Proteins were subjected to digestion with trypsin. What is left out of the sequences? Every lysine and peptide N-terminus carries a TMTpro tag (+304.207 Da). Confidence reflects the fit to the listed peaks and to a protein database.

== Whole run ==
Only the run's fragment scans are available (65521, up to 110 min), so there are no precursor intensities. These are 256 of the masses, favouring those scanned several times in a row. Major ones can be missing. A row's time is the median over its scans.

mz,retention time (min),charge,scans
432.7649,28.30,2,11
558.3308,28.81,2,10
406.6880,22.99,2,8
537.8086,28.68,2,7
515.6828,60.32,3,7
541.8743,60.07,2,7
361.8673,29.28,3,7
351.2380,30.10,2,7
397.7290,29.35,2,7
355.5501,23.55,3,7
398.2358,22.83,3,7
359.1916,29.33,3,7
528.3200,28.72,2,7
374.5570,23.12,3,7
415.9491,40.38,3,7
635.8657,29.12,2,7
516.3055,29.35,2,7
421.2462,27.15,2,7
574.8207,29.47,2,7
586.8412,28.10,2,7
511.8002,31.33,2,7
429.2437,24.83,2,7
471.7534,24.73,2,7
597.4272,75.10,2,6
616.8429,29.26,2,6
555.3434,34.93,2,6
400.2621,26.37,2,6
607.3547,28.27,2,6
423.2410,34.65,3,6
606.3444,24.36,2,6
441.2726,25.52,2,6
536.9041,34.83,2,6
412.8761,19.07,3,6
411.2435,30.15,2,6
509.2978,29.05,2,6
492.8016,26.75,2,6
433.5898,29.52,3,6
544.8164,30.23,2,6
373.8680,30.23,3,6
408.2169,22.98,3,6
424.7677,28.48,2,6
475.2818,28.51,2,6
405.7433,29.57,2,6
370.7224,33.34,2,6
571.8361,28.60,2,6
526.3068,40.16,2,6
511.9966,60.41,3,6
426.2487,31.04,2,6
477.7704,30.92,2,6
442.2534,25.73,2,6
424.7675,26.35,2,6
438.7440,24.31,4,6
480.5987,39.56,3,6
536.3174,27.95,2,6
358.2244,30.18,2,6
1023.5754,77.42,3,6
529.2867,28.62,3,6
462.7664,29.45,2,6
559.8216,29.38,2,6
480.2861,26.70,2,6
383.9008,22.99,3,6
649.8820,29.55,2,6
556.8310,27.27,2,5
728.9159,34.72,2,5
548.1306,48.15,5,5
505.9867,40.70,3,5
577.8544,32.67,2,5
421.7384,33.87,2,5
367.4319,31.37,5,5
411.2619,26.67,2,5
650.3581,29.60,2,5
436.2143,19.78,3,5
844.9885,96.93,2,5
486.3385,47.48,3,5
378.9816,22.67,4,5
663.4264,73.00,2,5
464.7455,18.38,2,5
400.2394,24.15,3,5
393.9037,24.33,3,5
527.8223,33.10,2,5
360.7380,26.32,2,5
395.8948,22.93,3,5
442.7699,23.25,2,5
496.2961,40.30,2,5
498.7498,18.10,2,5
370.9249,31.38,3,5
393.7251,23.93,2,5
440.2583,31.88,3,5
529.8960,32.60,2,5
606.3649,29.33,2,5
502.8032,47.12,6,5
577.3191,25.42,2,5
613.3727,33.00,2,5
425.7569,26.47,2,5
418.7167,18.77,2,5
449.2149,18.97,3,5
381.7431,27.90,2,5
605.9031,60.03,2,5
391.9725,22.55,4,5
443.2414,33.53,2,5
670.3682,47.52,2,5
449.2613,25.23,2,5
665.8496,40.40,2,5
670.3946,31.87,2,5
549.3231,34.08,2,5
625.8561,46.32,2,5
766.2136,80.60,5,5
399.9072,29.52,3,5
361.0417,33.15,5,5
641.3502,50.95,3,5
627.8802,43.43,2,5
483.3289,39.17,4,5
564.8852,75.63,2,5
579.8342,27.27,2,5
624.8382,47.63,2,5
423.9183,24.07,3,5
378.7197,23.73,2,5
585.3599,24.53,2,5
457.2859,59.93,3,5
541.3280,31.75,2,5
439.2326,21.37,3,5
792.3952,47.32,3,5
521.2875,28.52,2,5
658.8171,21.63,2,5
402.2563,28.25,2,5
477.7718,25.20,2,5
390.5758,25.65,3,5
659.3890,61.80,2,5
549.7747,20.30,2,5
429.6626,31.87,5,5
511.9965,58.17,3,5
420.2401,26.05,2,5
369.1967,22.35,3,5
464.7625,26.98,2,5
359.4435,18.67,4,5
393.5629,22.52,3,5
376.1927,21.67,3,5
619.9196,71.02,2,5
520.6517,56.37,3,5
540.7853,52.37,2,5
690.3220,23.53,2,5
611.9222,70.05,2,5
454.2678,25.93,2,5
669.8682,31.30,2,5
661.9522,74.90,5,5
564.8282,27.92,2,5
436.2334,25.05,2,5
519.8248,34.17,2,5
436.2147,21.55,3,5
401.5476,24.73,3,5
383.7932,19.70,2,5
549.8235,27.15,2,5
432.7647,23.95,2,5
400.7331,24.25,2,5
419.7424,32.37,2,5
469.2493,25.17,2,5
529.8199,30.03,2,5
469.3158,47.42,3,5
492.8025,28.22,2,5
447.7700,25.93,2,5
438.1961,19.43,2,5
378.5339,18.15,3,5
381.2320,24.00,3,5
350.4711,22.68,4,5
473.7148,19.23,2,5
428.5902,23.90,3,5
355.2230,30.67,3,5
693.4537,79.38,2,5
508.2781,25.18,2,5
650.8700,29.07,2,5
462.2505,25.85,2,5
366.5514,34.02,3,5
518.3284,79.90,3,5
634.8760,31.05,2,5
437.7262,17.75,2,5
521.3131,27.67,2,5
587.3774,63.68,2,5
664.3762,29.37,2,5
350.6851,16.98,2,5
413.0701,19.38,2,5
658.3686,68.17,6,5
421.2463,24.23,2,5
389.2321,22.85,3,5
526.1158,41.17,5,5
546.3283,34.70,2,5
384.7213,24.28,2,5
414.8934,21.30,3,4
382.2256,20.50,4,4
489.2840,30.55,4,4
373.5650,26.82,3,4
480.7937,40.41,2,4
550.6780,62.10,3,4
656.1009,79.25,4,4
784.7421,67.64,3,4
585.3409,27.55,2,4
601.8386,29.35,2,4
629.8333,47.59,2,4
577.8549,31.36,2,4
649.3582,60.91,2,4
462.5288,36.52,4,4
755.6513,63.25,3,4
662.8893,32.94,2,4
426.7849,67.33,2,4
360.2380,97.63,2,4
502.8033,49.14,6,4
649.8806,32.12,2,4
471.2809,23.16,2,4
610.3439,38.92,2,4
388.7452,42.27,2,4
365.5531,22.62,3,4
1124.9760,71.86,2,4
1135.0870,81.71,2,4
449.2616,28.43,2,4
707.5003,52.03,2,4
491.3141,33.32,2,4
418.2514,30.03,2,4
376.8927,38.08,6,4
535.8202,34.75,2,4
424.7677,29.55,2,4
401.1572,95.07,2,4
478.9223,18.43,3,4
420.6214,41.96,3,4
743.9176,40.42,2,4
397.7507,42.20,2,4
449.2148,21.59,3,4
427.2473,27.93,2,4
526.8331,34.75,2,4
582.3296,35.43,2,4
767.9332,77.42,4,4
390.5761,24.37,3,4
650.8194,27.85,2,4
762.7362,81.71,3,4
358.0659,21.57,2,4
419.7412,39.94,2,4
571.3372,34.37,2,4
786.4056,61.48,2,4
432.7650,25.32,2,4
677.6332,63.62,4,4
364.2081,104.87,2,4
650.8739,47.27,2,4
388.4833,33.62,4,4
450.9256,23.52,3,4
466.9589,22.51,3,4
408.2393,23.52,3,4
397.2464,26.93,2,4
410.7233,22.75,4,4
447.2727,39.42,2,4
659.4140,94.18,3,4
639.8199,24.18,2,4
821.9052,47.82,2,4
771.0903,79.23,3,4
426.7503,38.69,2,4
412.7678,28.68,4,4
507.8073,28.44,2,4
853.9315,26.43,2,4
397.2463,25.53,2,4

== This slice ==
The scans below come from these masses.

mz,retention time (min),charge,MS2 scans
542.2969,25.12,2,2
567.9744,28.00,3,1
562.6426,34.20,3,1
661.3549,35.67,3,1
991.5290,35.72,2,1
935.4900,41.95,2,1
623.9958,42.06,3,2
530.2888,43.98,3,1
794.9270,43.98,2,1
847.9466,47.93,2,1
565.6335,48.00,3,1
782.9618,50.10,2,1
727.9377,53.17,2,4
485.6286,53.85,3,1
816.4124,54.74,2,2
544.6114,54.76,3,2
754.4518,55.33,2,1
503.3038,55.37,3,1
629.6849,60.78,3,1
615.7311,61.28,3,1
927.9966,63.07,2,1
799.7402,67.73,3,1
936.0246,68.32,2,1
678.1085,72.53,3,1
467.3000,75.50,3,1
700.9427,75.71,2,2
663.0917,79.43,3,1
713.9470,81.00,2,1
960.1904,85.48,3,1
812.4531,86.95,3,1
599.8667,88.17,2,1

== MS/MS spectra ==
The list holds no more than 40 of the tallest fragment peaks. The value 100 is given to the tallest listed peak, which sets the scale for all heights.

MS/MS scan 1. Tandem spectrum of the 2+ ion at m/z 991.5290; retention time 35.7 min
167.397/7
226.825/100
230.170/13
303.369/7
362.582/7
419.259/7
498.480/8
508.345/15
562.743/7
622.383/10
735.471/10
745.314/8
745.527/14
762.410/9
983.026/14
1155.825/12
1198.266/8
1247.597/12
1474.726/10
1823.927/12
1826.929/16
Proposed peptides:
1. NSQQQNQDLNGK (prob. 90%)
Identified fragments:
b1+: 419.259
y2+: 508.345
y3+: 622.383
y4+: 735.471
b4+: 762.410
parent-NH3++: 983.026
b8+: 1247.597
b10+: 1474.726

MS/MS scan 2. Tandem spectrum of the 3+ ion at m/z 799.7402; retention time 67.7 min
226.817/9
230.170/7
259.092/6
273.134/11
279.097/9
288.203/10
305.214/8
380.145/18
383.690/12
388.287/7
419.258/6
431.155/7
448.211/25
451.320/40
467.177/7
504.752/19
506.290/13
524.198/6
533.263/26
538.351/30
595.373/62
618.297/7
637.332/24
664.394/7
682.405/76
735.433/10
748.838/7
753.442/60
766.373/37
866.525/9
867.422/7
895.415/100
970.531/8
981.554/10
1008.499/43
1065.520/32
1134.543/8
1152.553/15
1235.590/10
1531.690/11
Proposed peptides:
1. NSMEELGSTYDIASGSK (prob. 99%)
Identified fragments:
int. EE: 259.092
int. YD: 279.097
intact tag: 305.214
int. TYD: 380.145
b1+: 419.258
y1+: 451.320
int. STYD: 467.177
b2+: 506.290
y2+: 538.351
y3+: 595.373
b3+: 637.332
y4-H2O+: 664.394
y4+: 682.405
y5-H2O+: 735.433
y5+: 753.442
b4+: 766.373
y6+: 866.525
a5+: 867.422
b5+: 895.415
y7+: 981.554
b6+: 1008.499
b7+: 1065.520
b8-H2O+: 1134.543
b8+: 1152.553
b9-H2O+: 1235.590
b11+: 1531.690

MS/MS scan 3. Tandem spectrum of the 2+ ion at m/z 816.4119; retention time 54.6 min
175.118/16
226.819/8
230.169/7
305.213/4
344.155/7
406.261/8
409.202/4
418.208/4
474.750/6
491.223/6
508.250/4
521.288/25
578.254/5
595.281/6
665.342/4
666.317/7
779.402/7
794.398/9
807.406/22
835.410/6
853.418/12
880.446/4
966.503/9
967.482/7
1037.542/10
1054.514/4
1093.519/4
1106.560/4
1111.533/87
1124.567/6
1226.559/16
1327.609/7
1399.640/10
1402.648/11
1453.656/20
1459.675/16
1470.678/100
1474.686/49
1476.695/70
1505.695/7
Proposed peptides:
1. TDGSSTLASFGER (prob. 99%)
Identified fragments:
y1+: 175.118
intact tag: 305.213
y3-NH3+: 344.155
b1+: 406.261
y4-NH3+: 491.223
y4+: 508.250
b2+: 521.288
y5-NH3+: 578.254
y5+: 595.281
b4+: 665.342
y6+: 666.317
y7+: 779.402
parent-H2O++: 807.406
b6-H2O+: 835.410
b6+: 853.418
y8+: 880.446
b7+: 966.503
y9+: 967.482
b8+: 1037.542
y10+: 1054.514
y11-H2O+: 1093.519
b9-H2O+: 1106.560
y11+: 1111.533
b9+: 1124.567
y12+: 1226.559

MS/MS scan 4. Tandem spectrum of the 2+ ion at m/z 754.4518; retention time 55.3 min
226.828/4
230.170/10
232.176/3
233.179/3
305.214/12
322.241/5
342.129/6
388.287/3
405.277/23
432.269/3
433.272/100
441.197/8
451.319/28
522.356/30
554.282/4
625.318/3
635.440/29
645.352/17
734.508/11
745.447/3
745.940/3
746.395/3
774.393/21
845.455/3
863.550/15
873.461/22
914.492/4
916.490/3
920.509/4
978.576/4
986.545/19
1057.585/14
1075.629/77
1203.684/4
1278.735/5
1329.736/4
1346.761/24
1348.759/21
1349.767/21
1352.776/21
Proposed peptides:
1. QPDEVLAK (prob. 99%)
Identified fragments:
intact tag: 305.214
int. PDE: 342.129
a1+: 405.277
b1+: 433.272
int. PDEV: 441.197
y1+: 451.319
y2+: 522.356
int. PDEVL: 554.282
int. PDEVLA: 625.318
y3+: 635.440
b3+: 645.352
y4+: 734.508
parent-H2O++: 745.447
parent-NH3++: 745.940
a4+: 746.395
b4+: 774.393
y5+: 863.550
b5+: 873.461
y6+: 978.576
b6+: 986.545
b7+: 1057.585
y7+: 1075.629

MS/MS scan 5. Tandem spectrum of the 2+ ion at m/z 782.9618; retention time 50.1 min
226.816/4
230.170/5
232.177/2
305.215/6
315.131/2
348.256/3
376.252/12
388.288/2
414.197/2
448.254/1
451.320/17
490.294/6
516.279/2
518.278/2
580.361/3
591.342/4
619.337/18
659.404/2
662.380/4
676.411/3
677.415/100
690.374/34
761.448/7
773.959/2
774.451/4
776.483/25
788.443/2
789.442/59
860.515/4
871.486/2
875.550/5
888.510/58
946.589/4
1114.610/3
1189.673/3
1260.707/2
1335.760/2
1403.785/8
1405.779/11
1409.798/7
Proposed peptides:
1. ANEAVVPEK (prob. 99%)
Identified fragments:
intact tag: 305.215
int. NEA: 315.131
a1+: 348.256
b1+: 376.252
int. NEAV: 414.197
y1+: 451.320
b2+: 490.294
y2+: 580.361
a3+: 591.342
b3+: 619.337
y3-H2O+: 659.404
a4+: 662.380
y3+: 677.415
b4+: 690.374
a5+: 761.448
parent-H2O++: 773.959
parent-NH3++: 774.451
y4+: 776.483
b5+: 789.442
a6+: 860.515
b6-NH3+: 871.486
y5+: 875.550
b6+: 888.510
y6+: 946.589
b8+: 1114.610
y8+: 1189.673

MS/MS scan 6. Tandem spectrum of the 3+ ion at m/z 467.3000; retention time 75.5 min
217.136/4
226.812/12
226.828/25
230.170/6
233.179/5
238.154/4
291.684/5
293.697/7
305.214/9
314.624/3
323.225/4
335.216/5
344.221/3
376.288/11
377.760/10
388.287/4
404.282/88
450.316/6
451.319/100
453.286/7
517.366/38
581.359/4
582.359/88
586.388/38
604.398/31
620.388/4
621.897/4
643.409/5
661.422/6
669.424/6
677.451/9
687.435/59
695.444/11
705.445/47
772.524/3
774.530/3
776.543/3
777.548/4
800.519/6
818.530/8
Proposed peptides:
1. VISTLMK (prob. 99%)
Identified fragments:
y2++: 291.684
intact tag: 305.214
a1+: 376.288
b1+: 404.282
y1+: 451.319
b2+: 517.366
y2+: 582.359
b3-H2O+: 586.388
b3+: 604.398
a4+: 677.451
b4-H2O+: 687.435
y3+: 695.444
b4+: 705.445
b5-H2O+: 800.519
b5+: 818.530

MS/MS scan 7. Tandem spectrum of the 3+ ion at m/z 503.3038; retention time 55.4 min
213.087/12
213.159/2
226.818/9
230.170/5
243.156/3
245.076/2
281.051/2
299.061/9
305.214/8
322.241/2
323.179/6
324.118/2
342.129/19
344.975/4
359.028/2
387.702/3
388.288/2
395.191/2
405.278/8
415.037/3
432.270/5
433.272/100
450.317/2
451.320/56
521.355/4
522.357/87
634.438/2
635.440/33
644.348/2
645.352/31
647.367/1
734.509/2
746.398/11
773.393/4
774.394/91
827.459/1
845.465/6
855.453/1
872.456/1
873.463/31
Same neutral mass as scan 4, at another charge and at about the same time. The peaks in common include scan 4's b1+, b3+, b4+, b5+, y1+, y2+, y3+ and y4+.
Proposed peptides:
1. QPDEVLAK (prob. 99%)
Identified fragments:
int. PD: 213.087
int. VL: 213.159
int. DE: 245.076
intact tag: 305.214
int. PDE-H2O: 324.118
int. PDE: 342.129
a1+: 405.278
b1+: 433.272
y1+: 451.320
y2+: 522.357
y3+: 635.440
b3+: 645.352
y4+: 734.509
a4+: 746.398
b4+: 774.394
a5+: 845.465
b5-H2O+: 855.453
b5+: 873.463

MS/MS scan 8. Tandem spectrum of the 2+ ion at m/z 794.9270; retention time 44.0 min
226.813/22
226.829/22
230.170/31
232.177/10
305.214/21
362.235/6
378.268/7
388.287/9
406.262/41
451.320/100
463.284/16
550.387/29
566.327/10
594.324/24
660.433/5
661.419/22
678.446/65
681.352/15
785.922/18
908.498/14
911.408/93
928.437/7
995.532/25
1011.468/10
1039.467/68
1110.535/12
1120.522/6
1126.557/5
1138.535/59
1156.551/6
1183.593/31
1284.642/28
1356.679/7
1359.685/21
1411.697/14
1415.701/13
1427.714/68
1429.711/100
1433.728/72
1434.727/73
Proposed peptides:
1. TGMSDDQVK (prob. 99%)
Identified fragments:
intact tag: 305.214
a1+: 378.268
b1+: 406.262
y1+: 451.320
b2+: 463.284
y2+: 550.387
a3+: 566.327
b3+: 594.324
y3-H2O+: 660.433
y3-NH3+: 661.419
y3+: 678.446
b4+: 681.352
parent-H2O++: 785.922
y5+: 908.498
b6+: 911.408
y6+: 995.532
a7+: 1011.468
b7+: 1039.467
a8+: 1110.535
b8-H2O+: 1120.522
b8+: 1138.535
y8+: 1183.593

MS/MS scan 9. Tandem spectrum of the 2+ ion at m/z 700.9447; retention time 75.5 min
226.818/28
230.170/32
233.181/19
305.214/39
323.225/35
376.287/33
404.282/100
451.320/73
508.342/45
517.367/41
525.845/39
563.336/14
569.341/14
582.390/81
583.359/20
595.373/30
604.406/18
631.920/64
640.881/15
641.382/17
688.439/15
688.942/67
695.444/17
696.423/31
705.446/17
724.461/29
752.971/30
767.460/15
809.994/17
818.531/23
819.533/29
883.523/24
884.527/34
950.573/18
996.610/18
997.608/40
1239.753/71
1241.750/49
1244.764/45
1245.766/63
Proposed peptides:
1. VISTLMK via the M+1 peak (prob. 99%)
Identified fragments:
intact tag: 305.214
a1+: 376.287
b1+: 404.282
y1+: 451.320
b2+: 517.367
y3+: 695.444
b4+: 705.446
b5+: 818.531
b5+ isotope: 819.533
y5+: 883.523
y5+ isotope: 884.527
y6+: 996.610
y6+ isotope: 997.608

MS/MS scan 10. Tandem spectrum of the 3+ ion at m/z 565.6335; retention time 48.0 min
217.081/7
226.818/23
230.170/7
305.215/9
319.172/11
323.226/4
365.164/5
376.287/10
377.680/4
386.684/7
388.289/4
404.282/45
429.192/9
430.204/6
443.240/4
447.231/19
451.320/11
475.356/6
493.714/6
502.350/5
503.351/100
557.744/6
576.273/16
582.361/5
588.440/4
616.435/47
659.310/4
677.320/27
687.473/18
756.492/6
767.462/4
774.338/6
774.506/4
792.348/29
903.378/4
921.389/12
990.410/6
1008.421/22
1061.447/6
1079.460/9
Proposed peptides:
1. VVIASEDTEQGSR (prob. 99%)
Identified fragments:
int. SE: 217.081
intact tag: 305.215
y3+: 319.172
a1+: 376.287
b1+: 404.282
y4-NH3+: 430.204
y4+: 447.231
a2+: 475.356
b2+: 503.351
y5+: 576.273
a3+: 588.440
b3+: 616.435
y6-H2O+: 659.310
y6+: 677.320
b4+: 687.473
b5-H2O+: 756.492
y7-H2O+: 774.338
b5+: 774.506
y7+: 792.348
y8-H2O+: 903.378
y8+: 921.389
y9-H2O+: 990.410
y9+: 1008.421
y10-H2O+: 1061.447
y10+: 1079.460

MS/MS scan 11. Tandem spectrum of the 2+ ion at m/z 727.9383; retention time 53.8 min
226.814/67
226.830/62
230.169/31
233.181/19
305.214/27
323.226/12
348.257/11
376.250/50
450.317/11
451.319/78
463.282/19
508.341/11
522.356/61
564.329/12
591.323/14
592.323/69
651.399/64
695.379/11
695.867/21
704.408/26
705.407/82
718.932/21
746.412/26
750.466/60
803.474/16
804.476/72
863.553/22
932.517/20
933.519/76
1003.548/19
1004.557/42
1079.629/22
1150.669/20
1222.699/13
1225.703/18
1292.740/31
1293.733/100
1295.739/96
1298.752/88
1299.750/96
Proposed peptides:
1. ASEIVEAK (prob. 99%)
Identified fragments:
intact tag: 305.214
a1+: 348.257
b1+: 376.250
y1+: 451.319
b2+: 463.282
y2+: 522.356
a3+: 564.329
b3+: 592.323
y3+: 651.399
b4+: 705.407
parent-H2O++: 718.932
y4+: 750.466
b5+: 804.476
y5+: 863.553
b6+: 933.519
b7+: 1004.557
y7+: 1079.629

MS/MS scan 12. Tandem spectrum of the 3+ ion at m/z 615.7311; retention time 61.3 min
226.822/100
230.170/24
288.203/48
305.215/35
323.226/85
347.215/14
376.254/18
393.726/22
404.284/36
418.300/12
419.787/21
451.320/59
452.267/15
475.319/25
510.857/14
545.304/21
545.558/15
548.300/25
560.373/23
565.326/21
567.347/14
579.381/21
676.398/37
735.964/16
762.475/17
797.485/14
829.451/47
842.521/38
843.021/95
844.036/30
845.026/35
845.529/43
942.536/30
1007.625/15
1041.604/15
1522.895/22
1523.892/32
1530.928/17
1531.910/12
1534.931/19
Proposed peptides:
1. KTPLAFQK (prob. 90%)
Identified fragments:
intact tag: 305.215
b2++: 419.787
y1+: 451.320
b5++: 560.373
y2+: 579.381
y4+: 797.485
y6+: 1007.625

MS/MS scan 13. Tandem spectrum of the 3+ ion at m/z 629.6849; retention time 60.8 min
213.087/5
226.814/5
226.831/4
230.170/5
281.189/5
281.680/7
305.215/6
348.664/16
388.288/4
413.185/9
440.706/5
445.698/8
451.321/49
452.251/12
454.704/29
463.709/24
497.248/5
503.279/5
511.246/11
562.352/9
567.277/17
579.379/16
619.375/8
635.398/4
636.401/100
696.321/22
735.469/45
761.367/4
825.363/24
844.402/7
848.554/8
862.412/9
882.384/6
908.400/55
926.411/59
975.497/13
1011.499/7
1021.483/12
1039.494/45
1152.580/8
Proposed peptides:
1. M(ox)DEETLIVGQK (prob. 99%)
Identified fragments:
y2-NH3++: 281.680
intact tag: 305.215
y1+: 451.321
b1+: 452.251
b2-CH4SO+: 503.279
y2-NH3+: 562.352
b2+: 567.277
y2+: 579.379
y3-NH3+: 619.375
y3+: 636.401
b3+: 696.321
y4+: 735.469
b4-CH4SO+: 761.367
b4+: 825.363
y5+: 848.554
b5-CH4SO+: 862.412
b5-H2O+: 908.400
b5+: 926.411
b6-CH4SO+: 975.497
a6+: 1011.499
b6-H2O+: 1021.483
b6+: 1039.494
b7+: 1152.580

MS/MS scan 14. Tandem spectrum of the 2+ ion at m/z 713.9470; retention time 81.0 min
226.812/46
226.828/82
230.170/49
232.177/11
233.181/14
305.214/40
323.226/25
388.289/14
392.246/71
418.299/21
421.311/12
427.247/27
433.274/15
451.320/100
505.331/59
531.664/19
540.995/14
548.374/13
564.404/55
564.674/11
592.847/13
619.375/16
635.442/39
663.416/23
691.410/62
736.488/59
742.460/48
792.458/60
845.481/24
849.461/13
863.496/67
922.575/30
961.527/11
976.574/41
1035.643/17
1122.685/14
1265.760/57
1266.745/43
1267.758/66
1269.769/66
Proposed peptides:
1. SLWTALK (prob. 99%)
Identified fragments:
intact tag: 305.214
b1+: 392.246
y1+: 451.320
b2+: 505.331
y2+: 564.404
y3+: 635.442
a3+: 663.416
b3+: 691.410
y4+: 736.488
b4+: 792.458
b5-H2O+: 845.481
b5+: 863.496
y5+: 922.575
b6+: 976.574
y6+: 1035.643

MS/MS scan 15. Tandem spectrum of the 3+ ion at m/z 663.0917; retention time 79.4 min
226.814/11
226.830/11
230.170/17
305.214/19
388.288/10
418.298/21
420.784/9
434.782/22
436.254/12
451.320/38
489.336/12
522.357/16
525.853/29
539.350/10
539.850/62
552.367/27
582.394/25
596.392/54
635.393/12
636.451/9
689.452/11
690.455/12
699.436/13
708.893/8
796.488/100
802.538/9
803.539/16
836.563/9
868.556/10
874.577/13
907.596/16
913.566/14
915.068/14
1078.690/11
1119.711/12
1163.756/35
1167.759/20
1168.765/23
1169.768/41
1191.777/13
Proposed peptides:
1. MKPLIPFTK (prob. 99%)
Identified fragments:
intact tag: 305.214
b2++: 434.782
b1+: 436.254
y1+: 451.320
b4++: 539.850
y2+: 552.367
b5++: 596.392
y3+: 699.436
y4+: 796.488
b2+: 868.556
b4+: 1078.690
y7+: 1119.711
b5+: 1191.777

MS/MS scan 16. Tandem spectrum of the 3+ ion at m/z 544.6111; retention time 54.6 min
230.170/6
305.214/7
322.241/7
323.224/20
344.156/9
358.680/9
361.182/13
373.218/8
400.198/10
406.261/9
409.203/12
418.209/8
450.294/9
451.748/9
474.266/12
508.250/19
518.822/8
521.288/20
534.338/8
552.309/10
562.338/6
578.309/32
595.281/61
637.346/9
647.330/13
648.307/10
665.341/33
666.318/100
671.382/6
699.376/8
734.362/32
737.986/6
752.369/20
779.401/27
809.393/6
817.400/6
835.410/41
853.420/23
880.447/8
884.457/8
The same neutral mass as scan 3, in a different charge state and at about the same time. The peaks in common include that scan's b2+, b4+, b6+, y4+, y5+, y6+, y7+ and y8+.
Proposed peptides:
1. TDGSSTLASFGER (prob. 99%)
Identified fragments:
intact tag: 305.214
y3-NH3+: 344.156
y3+: 361.182
b1+: 406.261
y4+: 508.250
b2+: 521.288
b3+: 578.309
y5+: 595.281
a4+: 637.346
b4-H2O+: 647.330
y6-H2O+: 648.307
b4+: 665.341
y6+: 666.318
b5-H2O+: 734.362
b5+: 752.369
y7+: 779.401
b6-H2O+: 835.410
b6+: 853.420
y8+: 880.447

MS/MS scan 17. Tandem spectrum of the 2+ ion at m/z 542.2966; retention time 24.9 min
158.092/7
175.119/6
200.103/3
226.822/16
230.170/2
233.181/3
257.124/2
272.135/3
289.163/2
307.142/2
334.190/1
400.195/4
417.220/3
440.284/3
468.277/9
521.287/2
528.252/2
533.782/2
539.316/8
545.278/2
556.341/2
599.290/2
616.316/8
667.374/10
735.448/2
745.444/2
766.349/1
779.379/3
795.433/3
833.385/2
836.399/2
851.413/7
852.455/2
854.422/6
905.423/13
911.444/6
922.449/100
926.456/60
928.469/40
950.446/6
Proposed peptides:
1. YAQQGGR (prob. 99%)
Identified fragments:
y1-NH3+: 158.092
y1+: 175.119
y3-NH3+: 272.135
y3+: 289.163
y4-NH3+: 400.195
y4+: 417.220
a1+: 440.284
b1+: 468.277
y5-NH3+: 528.252
parent-NH3++: 533.782
b2+: 539.316
y5+: 545.278
y6-NH3+: 599.290
y6+: 616.316
b3+: 667.374
b4+: 795.433
b5+: 852.455

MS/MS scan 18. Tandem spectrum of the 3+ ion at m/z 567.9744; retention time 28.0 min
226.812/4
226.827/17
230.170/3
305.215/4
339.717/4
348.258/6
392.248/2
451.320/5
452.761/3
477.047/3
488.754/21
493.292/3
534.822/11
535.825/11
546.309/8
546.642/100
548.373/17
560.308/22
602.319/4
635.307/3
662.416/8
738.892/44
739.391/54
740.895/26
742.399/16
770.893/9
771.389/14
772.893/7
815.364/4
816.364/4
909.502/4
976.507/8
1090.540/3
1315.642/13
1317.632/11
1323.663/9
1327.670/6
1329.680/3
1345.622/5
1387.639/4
Proposed peptides:
1. STM(ox)REDNPK (prob. 90%)
Identified fragments:
intact tag: 305.215
b1+: 392.248
y1+: 451.320
b2+: 493.292
parent-CH4SO+++: 546.642
y2+: 548.373
y3+: 662.416
b6-CH4SO+: 976.507
b7-CH4SO+: 1090.540

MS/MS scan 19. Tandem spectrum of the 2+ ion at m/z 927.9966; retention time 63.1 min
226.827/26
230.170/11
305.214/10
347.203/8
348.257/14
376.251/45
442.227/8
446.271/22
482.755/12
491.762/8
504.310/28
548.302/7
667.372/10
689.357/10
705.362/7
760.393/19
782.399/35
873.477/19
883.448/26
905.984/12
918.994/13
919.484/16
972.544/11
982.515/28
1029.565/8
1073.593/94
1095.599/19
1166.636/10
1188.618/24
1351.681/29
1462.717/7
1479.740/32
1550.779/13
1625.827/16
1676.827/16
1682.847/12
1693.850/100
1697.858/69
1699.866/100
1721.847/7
Proposed peptides:
1. AQYDTVLANEVTAR (prob. 99%)
Identified fragments:
intact tag: 305.214
y3+: 347.203
a1+: 348.257
b1+: 376.251
y4+: 446.271
b2+: 504.310
b3+: 667.372
y6+: 689.357
y7+: 760.393
b4+: 782.399
y8+: 873.477
b5+: 883.448
parent-H2O++: 918.994
parent-NH3++: 919.484
y9+: 972.544
b6+: 982.515
y10+: 1073.593
b7+: 1095.599
b8+: 1166.636
y11+: 1188.618
y12+: 1351.681
y13-NH3+: 1462.717
y13+: 1479.740

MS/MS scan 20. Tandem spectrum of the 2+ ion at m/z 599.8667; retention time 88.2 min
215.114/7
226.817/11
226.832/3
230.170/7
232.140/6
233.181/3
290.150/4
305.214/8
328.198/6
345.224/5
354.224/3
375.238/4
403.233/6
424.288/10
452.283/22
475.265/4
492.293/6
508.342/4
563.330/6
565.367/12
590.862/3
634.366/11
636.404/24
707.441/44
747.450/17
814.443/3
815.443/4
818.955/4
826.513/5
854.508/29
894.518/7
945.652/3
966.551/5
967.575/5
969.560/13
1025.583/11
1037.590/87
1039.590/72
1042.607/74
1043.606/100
Proposed peptides:
1. FLAAFIGR (prob. 99%)
Identified fragments:
y2-NH3+: 215.114
y2+: 232.140
int. AAF: 290.150
intact tag: 305.214
y3-NH3+: 328.198
y3+: 345.224
int. LAAF: 403.233
a1+: 424.288
b1+: 452.283
y4-NH3+: 475.265
y4+: 492.293
y5+: 563.330
b2+: 565.367
parent-H2O++: 590.862
y6+: 634.366
b3+: 636.404
b4+: 707.441
y7+: 747.450
a5+: 826.513
b5+: 854.508

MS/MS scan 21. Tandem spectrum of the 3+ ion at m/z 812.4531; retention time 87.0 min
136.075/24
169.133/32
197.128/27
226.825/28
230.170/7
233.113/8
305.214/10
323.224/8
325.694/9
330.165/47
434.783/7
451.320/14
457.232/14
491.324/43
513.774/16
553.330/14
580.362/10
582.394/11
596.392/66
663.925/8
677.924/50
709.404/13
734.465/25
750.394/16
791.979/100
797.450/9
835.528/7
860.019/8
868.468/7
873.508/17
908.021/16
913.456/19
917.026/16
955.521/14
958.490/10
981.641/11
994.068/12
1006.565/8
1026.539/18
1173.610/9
Proposed peptides:
1. MKLPIYLDYSATTPVD (prob. 99%)
Identified fragments:
imm(Y): 136.075
int. PV-CO: 169.133
int. PV: 197.128
y2+: 233.113
intact tag: 305.214
y3+: 330.165
b2++: 434.783
b3++: 491.324
b5++: 596.392
b6++: 677.924
b7++: 734.465
b8++: 791.979
b9++: 873.508
b10-H2O++: 908.021
b10++: 917.026
b3+: 981.641
b12-H2O++: 994.068

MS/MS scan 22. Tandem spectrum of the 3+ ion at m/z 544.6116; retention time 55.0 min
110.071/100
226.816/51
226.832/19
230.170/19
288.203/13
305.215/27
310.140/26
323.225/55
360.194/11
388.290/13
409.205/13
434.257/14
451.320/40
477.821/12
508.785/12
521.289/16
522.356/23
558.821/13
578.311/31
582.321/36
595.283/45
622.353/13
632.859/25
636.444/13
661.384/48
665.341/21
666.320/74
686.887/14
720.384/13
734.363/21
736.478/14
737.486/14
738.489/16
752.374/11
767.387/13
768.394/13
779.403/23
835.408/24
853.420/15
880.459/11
The same precursor as scan 16 and at about the same time. The peaks in common include scan 16's b3+, b4+, b5+, b6+, y5+, y6+, y7+ and y8+.
Proposed peptides:
1. TDGSSTLASFGER (prob. 99%)
Identified fragments:
intact tag: 305.215
b2+: 521.289
b3+: 578.311
y5+: 595.283
b4+: 665.341
y6+: 666.320
b5-H2O+: 734.363
b5+: 752.374
y7+: 779.403
b6-H2O+: 835.408
b6+: 853.420
y8+: 880.459

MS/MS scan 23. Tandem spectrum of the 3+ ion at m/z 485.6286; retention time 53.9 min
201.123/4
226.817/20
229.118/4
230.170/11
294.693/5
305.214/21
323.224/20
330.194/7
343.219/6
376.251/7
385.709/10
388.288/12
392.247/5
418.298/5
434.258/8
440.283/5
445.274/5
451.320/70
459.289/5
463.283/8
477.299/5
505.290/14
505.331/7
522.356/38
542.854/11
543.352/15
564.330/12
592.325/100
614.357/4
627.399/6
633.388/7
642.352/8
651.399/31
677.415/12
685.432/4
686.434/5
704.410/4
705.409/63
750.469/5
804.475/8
Same neutral mass as scan 11, at another charge and at about the same time. Recurring here: that scan's b2+, b3+, b4+, b5+, y1+, y2+, y3+ and y4+.
Proposed peptides:
1. ASEIVEAK (prob. 99%)
Identified fragments:
int. VE-CO: 201.123
int. VE: 229.118
intact tag: 305.214
b1+: 376.251
b2-H2O+: 445.274
y1+: 451.320
b2+: 463.283
y2-NH3+: 505.331
y2+: 522.356
a3+: 564.330
b3+: 592.325
y3-H2O+: 633.388
y3+: 651.399
a4+: 677.415
b4+: 705.409
y4+: 750.469
b5+: 804.475

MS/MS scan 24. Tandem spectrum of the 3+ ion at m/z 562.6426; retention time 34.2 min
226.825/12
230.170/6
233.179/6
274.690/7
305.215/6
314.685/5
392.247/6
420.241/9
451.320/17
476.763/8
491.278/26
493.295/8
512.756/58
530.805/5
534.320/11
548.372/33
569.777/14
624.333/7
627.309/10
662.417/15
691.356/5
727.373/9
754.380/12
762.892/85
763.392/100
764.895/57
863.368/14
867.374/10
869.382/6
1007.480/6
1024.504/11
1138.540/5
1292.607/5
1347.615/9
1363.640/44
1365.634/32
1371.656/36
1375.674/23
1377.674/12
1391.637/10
Compared with scan 18, this peptide measures about 16.00 Da lighter. Recurring here: scan 18's b1+, b2+, y1+, y2+ and y3+.
Proposed peptides:
1. STMREDNPK (prob. 99%)
Identified fragments:
y2++: 274.690
intact tag: 305.215
b1+: 392.247
y1+: 451.320
b2+: 493.295
b6++: 512.756
y2+: 548.372
b7++: 569.777
b3+: 624.333
y3+: 662.417
b6-NH3+: 1007.480
b6+: 1024.504
b7+: 1138.540

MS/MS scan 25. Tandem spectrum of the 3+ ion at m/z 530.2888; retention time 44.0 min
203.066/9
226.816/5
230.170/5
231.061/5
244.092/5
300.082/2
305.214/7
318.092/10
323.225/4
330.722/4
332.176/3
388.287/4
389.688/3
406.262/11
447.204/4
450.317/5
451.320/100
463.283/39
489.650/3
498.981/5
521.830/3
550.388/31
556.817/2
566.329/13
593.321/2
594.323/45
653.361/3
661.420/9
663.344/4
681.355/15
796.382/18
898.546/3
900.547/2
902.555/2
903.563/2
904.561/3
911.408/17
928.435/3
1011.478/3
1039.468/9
The same neutral mass as scan 8, in a different charge state and at about the same time. The peaks in common include scan 8's b1+, b2+, b3+, b4+, b6+, b7+, y1+ and y2+.
Proposed peptides:
1. TGMSDDQVK (prob. 99%)
Identified fragments:
int. SD: 203.066
int. DD: 231.061
int. DQ: 244.092
int. SDD-H2O: 300.082
intact tag: 305.214
int. SDD: 318.092
b1+: 406.262
y1+: 451.320
b2+: 463.283
y2+: 550.388
a3+: 566.329
b3+: 594.323
a4+: 653.361
y3-NH3+: 661.420
b4-H2O+: 663.344
b4+: 681.355
b5+: 796.382
b6+: 911.408
a7+: 1011.478
b7+: 1039.468

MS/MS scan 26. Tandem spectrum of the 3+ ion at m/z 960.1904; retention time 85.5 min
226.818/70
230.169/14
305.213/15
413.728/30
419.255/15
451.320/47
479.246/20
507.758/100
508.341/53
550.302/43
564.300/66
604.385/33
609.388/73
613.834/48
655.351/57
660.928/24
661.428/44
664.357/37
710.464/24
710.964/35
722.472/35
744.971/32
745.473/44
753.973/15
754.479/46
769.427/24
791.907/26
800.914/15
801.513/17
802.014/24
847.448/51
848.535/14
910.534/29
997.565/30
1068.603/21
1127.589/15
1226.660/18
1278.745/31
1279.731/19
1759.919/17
Proposed peptides:
1. AQQHGMGLVTWSPLASGMLTGK (prob. 99%)
Identified fragments:
intact tag: 305.213
b5++: 413.728
y1+: 451.320
b6++: 479.246
b7++: 507.758
y2+: 508.341
b8++: 564.300
y3+: 609.388
b9++: 613.834
b10-H2O++: 655.351
b10++: 664.357
y4+: 722.472
b4+: 769.427
b12-H2O++: 791.907
b12++: 800.914
y6+: 910.534
y7+: 997.565
y8+: 1068.603
b8+: 1127.589
b9+: 1226.660
y10+: 1278.745

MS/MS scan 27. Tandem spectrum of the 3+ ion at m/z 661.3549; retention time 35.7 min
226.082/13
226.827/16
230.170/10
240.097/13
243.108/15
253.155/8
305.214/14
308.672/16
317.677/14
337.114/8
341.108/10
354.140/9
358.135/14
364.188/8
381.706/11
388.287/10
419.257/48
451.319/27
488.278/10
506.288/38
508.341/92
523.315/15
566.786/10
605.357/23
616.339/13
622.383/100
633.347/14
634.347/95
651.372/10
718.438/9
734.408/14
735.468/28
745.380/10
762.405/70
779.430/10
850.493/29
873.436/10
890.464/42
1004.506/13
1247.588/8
Same neutral mass as scan 1, in a different charge state and at about the same time. Recurring here: scan 1's b1+, b4+, b8+, y2+, y3+ and y4+.
Proposed peptides:
1. NSQQQNQDLNGK (prob. 99%)
Identified fragments:
int. QN: 243.108
intact tag: 305.214
int. NQD: 358.135
b1+: 419.257
y1+: 451.319
b2-H2O+: 488.278
b2+: 506.288
y2+: 508.341
y3-NH3+: 605.357
b3-H2O+: 616.339
y3+: 622.383
b3+: 634.347
y4-NH3+: 718.438
a4+: 734.408
y4+: 735.468
b4-NH3+: 745.380
b4+: 762.405
y5+: 850.493
b5-NH3+: 873.436
b5+: 890.464
b6+: 1004.506
b8+: 1247.588

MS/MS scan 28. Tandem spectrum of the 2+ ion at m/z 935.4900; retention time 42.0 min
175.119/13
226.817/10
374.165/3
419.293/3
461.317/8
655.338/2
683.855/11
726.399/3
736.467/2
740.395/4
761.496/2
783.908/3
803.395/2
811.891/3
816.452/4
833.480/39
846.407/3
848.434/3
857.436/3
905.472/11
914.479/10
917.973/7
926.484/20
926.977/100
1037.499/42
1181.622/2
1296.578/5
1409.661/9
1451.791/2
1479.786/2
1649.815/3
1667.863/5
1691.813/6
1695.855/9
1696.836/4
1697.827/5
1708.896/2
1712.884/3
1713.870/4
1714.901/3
Proposed peptides:
1. RIGSDAYNQGLSER (prob. 99%)
Identified fragments:
y1+: 175.119
y3-NH3+: 374.165
b1+: 461.317
b9++: 655.338
b10++: 683.855
b11++: 740.395
b12++: 783.908
y7+: 803.395
b5-NH3+: 816.452
b5+: 833.480
b13++: 848.434
parent-H2O++: 926.484
parent-NH3++: 926.977
y9+: 1037.499
b8+: 1181.622
y12+: 1296.578
y13+: 1409.661
a11+: 1451.791
b11+: 1479.786
a13+: 1667.863
b13+: 1695.855

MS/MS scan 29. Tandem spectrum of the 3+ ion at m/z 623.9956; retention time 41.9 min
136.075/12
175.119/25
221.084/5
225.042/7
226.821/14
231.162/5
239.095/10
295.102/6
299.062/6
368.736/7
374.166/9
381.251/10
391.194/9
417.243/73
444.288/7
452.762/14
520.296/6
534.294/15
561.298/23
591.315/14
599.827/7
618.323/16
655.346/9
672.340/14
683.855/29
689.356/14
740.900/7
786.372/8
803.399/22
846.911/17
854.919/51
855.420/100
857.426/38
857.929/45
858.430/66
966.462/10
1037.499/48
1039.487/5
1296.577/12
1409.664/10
The same neutral mass as scan 28, at another charge and at about the same time. Shared peaks include scan 28's b9++, b10++, y1+, y7+, y9+, y12+ and y13+.
Proposed peptides:
1. RIGSDAYNQGLSER (prob. 99%)
Identified fragments:
imm(Y): 136.075
y1+: 175.119
b1++: 231.162
y3-NH3+: 374.166
y3+: 391.194
b5++: 417.243
b6++: 452.762
b7++: 534.294
y5+: 561.298
b8++: 591.315
parent-NH3+++: 618.323
b9++: 655.346
b10++: 683.855
y6+: 689.356
y7-NH3+: 786.372
y7+: 803.399
y8+: 966.462
y9+: 1037.499
y12+: 1296.577
y13+: 1409.664

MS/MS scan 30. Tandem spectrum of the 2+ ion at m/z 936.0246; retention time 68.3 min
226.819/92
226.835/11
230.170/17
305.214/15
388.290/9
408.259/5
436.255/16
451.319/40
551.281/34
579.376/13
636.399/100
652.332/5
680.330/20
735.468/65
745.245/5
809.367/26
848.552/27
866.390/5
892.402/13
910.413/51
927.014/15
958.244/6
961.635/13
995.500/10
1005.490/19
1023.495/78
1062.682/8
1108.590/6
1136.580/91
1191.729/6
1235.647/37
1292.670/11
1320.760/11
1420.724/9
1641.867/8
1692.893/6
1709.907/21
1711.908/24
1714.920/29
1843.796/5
Compared with scan 13, the neutral mass is about 16.00 Da lighter. Recurring here: scan 13's y1+, y2+, y3+, y4+ and y5+. Moved by the same mass: that scan's b1+ to 436.255, b2+ to 551.281, b3+ to 680.330, b4+ to 809.367, b5+ to 910.413.
Proposed peptides:
1. MDEETLIVGQK (prob. 99%)
Identified fragments:
intact tag: 305.214
a1+: 408.259
b1+: 436.255
y1+: 451.319
b2+: 551.281
y2+: 579.376
y3+: 636.399
a3+: 652.332
b3+: 680.330
y4+: 735.468
b4+: 809.367
y5+: 848.552
b5-H2O+: 892.402
b5+: 910.413
parent-H2O++: 927.014
y6+: 961.635
a6+: 995.500
b6-H2O+: 1005.490
b6+: 1023.495
y7+: 1062.682
a7+: 1108.590
b7+: 1136.580
y8+: 1191.729
b8+: 1235.647
b9+: 1292.670
y9+: 1320.760
b10+: 1420.724

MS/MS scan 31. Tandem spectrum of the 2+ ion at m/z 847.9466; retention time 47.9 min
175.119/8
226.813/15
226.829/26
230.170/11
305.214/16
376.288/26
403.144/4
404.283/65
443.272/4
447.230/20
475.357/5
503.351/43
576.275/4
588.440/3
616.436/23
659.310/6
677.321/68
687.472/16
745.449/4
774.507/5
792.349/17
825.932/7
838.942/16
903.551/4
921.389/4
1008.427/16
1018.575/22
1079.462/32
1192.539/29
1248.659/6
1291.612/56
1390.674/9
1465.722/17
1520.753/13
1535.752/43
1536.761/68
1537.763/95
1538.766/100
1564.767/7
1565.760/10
Same neutral mass as scan 10, in a different charge state and at about the same time. The peaks in common include scan 10's b5+, y4+, y5+, y6+, y7+, y8+, y9+ and y10+.
Proposed peptides:
1. VVIASEDTEQGSR (prob. 99%)
Identified fragments:
y1+: 175.119
intact tag: 305.214
a1+: 376.288
int. ASED: 403.144
b1+: 404.283
y4+: 447.230
a2+: 475.357
b2+: 503.351
y5+: 576.275
a3+: 588.440
b3+: 616.436
y6-H2O+: 659.310
y6+: 677.321
b4+: 687.472
b5+: 774.507
y7+: 792.349
parent-H2O++: 838.942
b6+: 903.551
y8+: 921.389
y9+: 1008.427
b7+: 1018.575
y10+: 1079.462
y11+: 1192.539
b9+: 1248.659
y12+: 1291.612

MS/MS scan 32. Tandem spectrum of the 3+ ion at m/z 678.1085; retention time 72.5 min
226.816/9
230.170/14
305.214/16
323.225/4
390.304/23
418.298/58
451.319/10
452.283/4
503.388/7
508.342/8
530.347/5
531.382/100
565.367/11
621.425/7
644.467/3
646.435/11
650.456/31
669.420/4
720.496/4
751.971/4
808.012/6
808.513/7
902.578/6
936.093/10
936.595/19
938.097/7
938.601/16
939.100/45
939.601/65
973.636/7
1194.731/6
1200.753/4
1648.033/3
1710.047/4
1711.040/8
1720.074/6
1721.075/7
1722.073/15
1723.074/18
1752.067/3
Proposed peptides:
1. IIISTARPGVVIGK (prob. 99%)
Identified fragments:
intact tag: 305.214
a1+: 390.304
b1+: 418.298
y1+: 451.319
a2+: 503.388
y2+: 508.342
b7++: 530.347
b2+: 531.382
y8++: 565.367
y3+: 621.425
b3+: 644.467
y4+: 720.496
y13++: 808.012
y13++ isotope: 808.513
y7+: 973.636

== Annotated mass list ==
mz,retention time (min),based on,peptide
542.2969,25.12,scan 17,YAQQGGR
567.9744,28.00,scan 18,STM(ox)REDNPK
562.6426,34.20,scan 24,STMREDNPK
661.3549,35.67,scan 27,NSQQQNQDLNGK
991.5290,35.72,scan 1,NSQQQNQDLNGK
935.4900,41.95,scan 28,RIGSDAYNQGLSER
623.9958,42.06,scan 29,RIGSDAYNQGLSER
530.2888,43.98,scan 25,TGMSDDQVK
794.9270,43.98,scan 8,TGMSDDQVK
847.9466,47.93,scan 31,VVIASEDTEQGSR
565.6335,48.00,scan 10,VVIASEDTEQGSR
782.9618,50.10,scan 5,ANEAVVPEK
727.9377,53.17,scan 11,ASEIVEAK
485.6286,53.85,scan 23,ASEIVEAK
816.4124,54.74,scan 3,TDGSSTLASFGER
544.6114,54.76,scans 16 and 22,TDGSSTLASFGER
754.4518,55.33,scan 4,QPDEVLAK
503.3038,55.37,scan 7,QPDEVLAK
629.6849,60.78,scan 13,M(ox)DEETLIVGQK
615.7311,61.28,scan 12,KTPLAFQK
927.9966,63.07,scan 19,AQYDTVLANEVTAR
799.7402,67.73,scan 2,NSMEELGSTYDIASGSK
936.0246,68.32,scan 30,MDEETLIVGQK
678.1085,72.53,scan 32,IIISTARPGVVIGK
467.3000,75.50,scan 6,VISTLMK
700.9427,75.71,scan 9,VISTLMK via the M+1 peak
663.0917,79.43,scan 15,MKPLIPFTK
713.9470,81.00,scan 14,SLWTALK
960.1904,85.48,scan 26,AQQHGMGLVTWSPLASGMLTGK
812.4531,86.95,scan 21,MKLPIYLDYSATTPVD
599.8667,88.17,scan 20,FLAAFIGR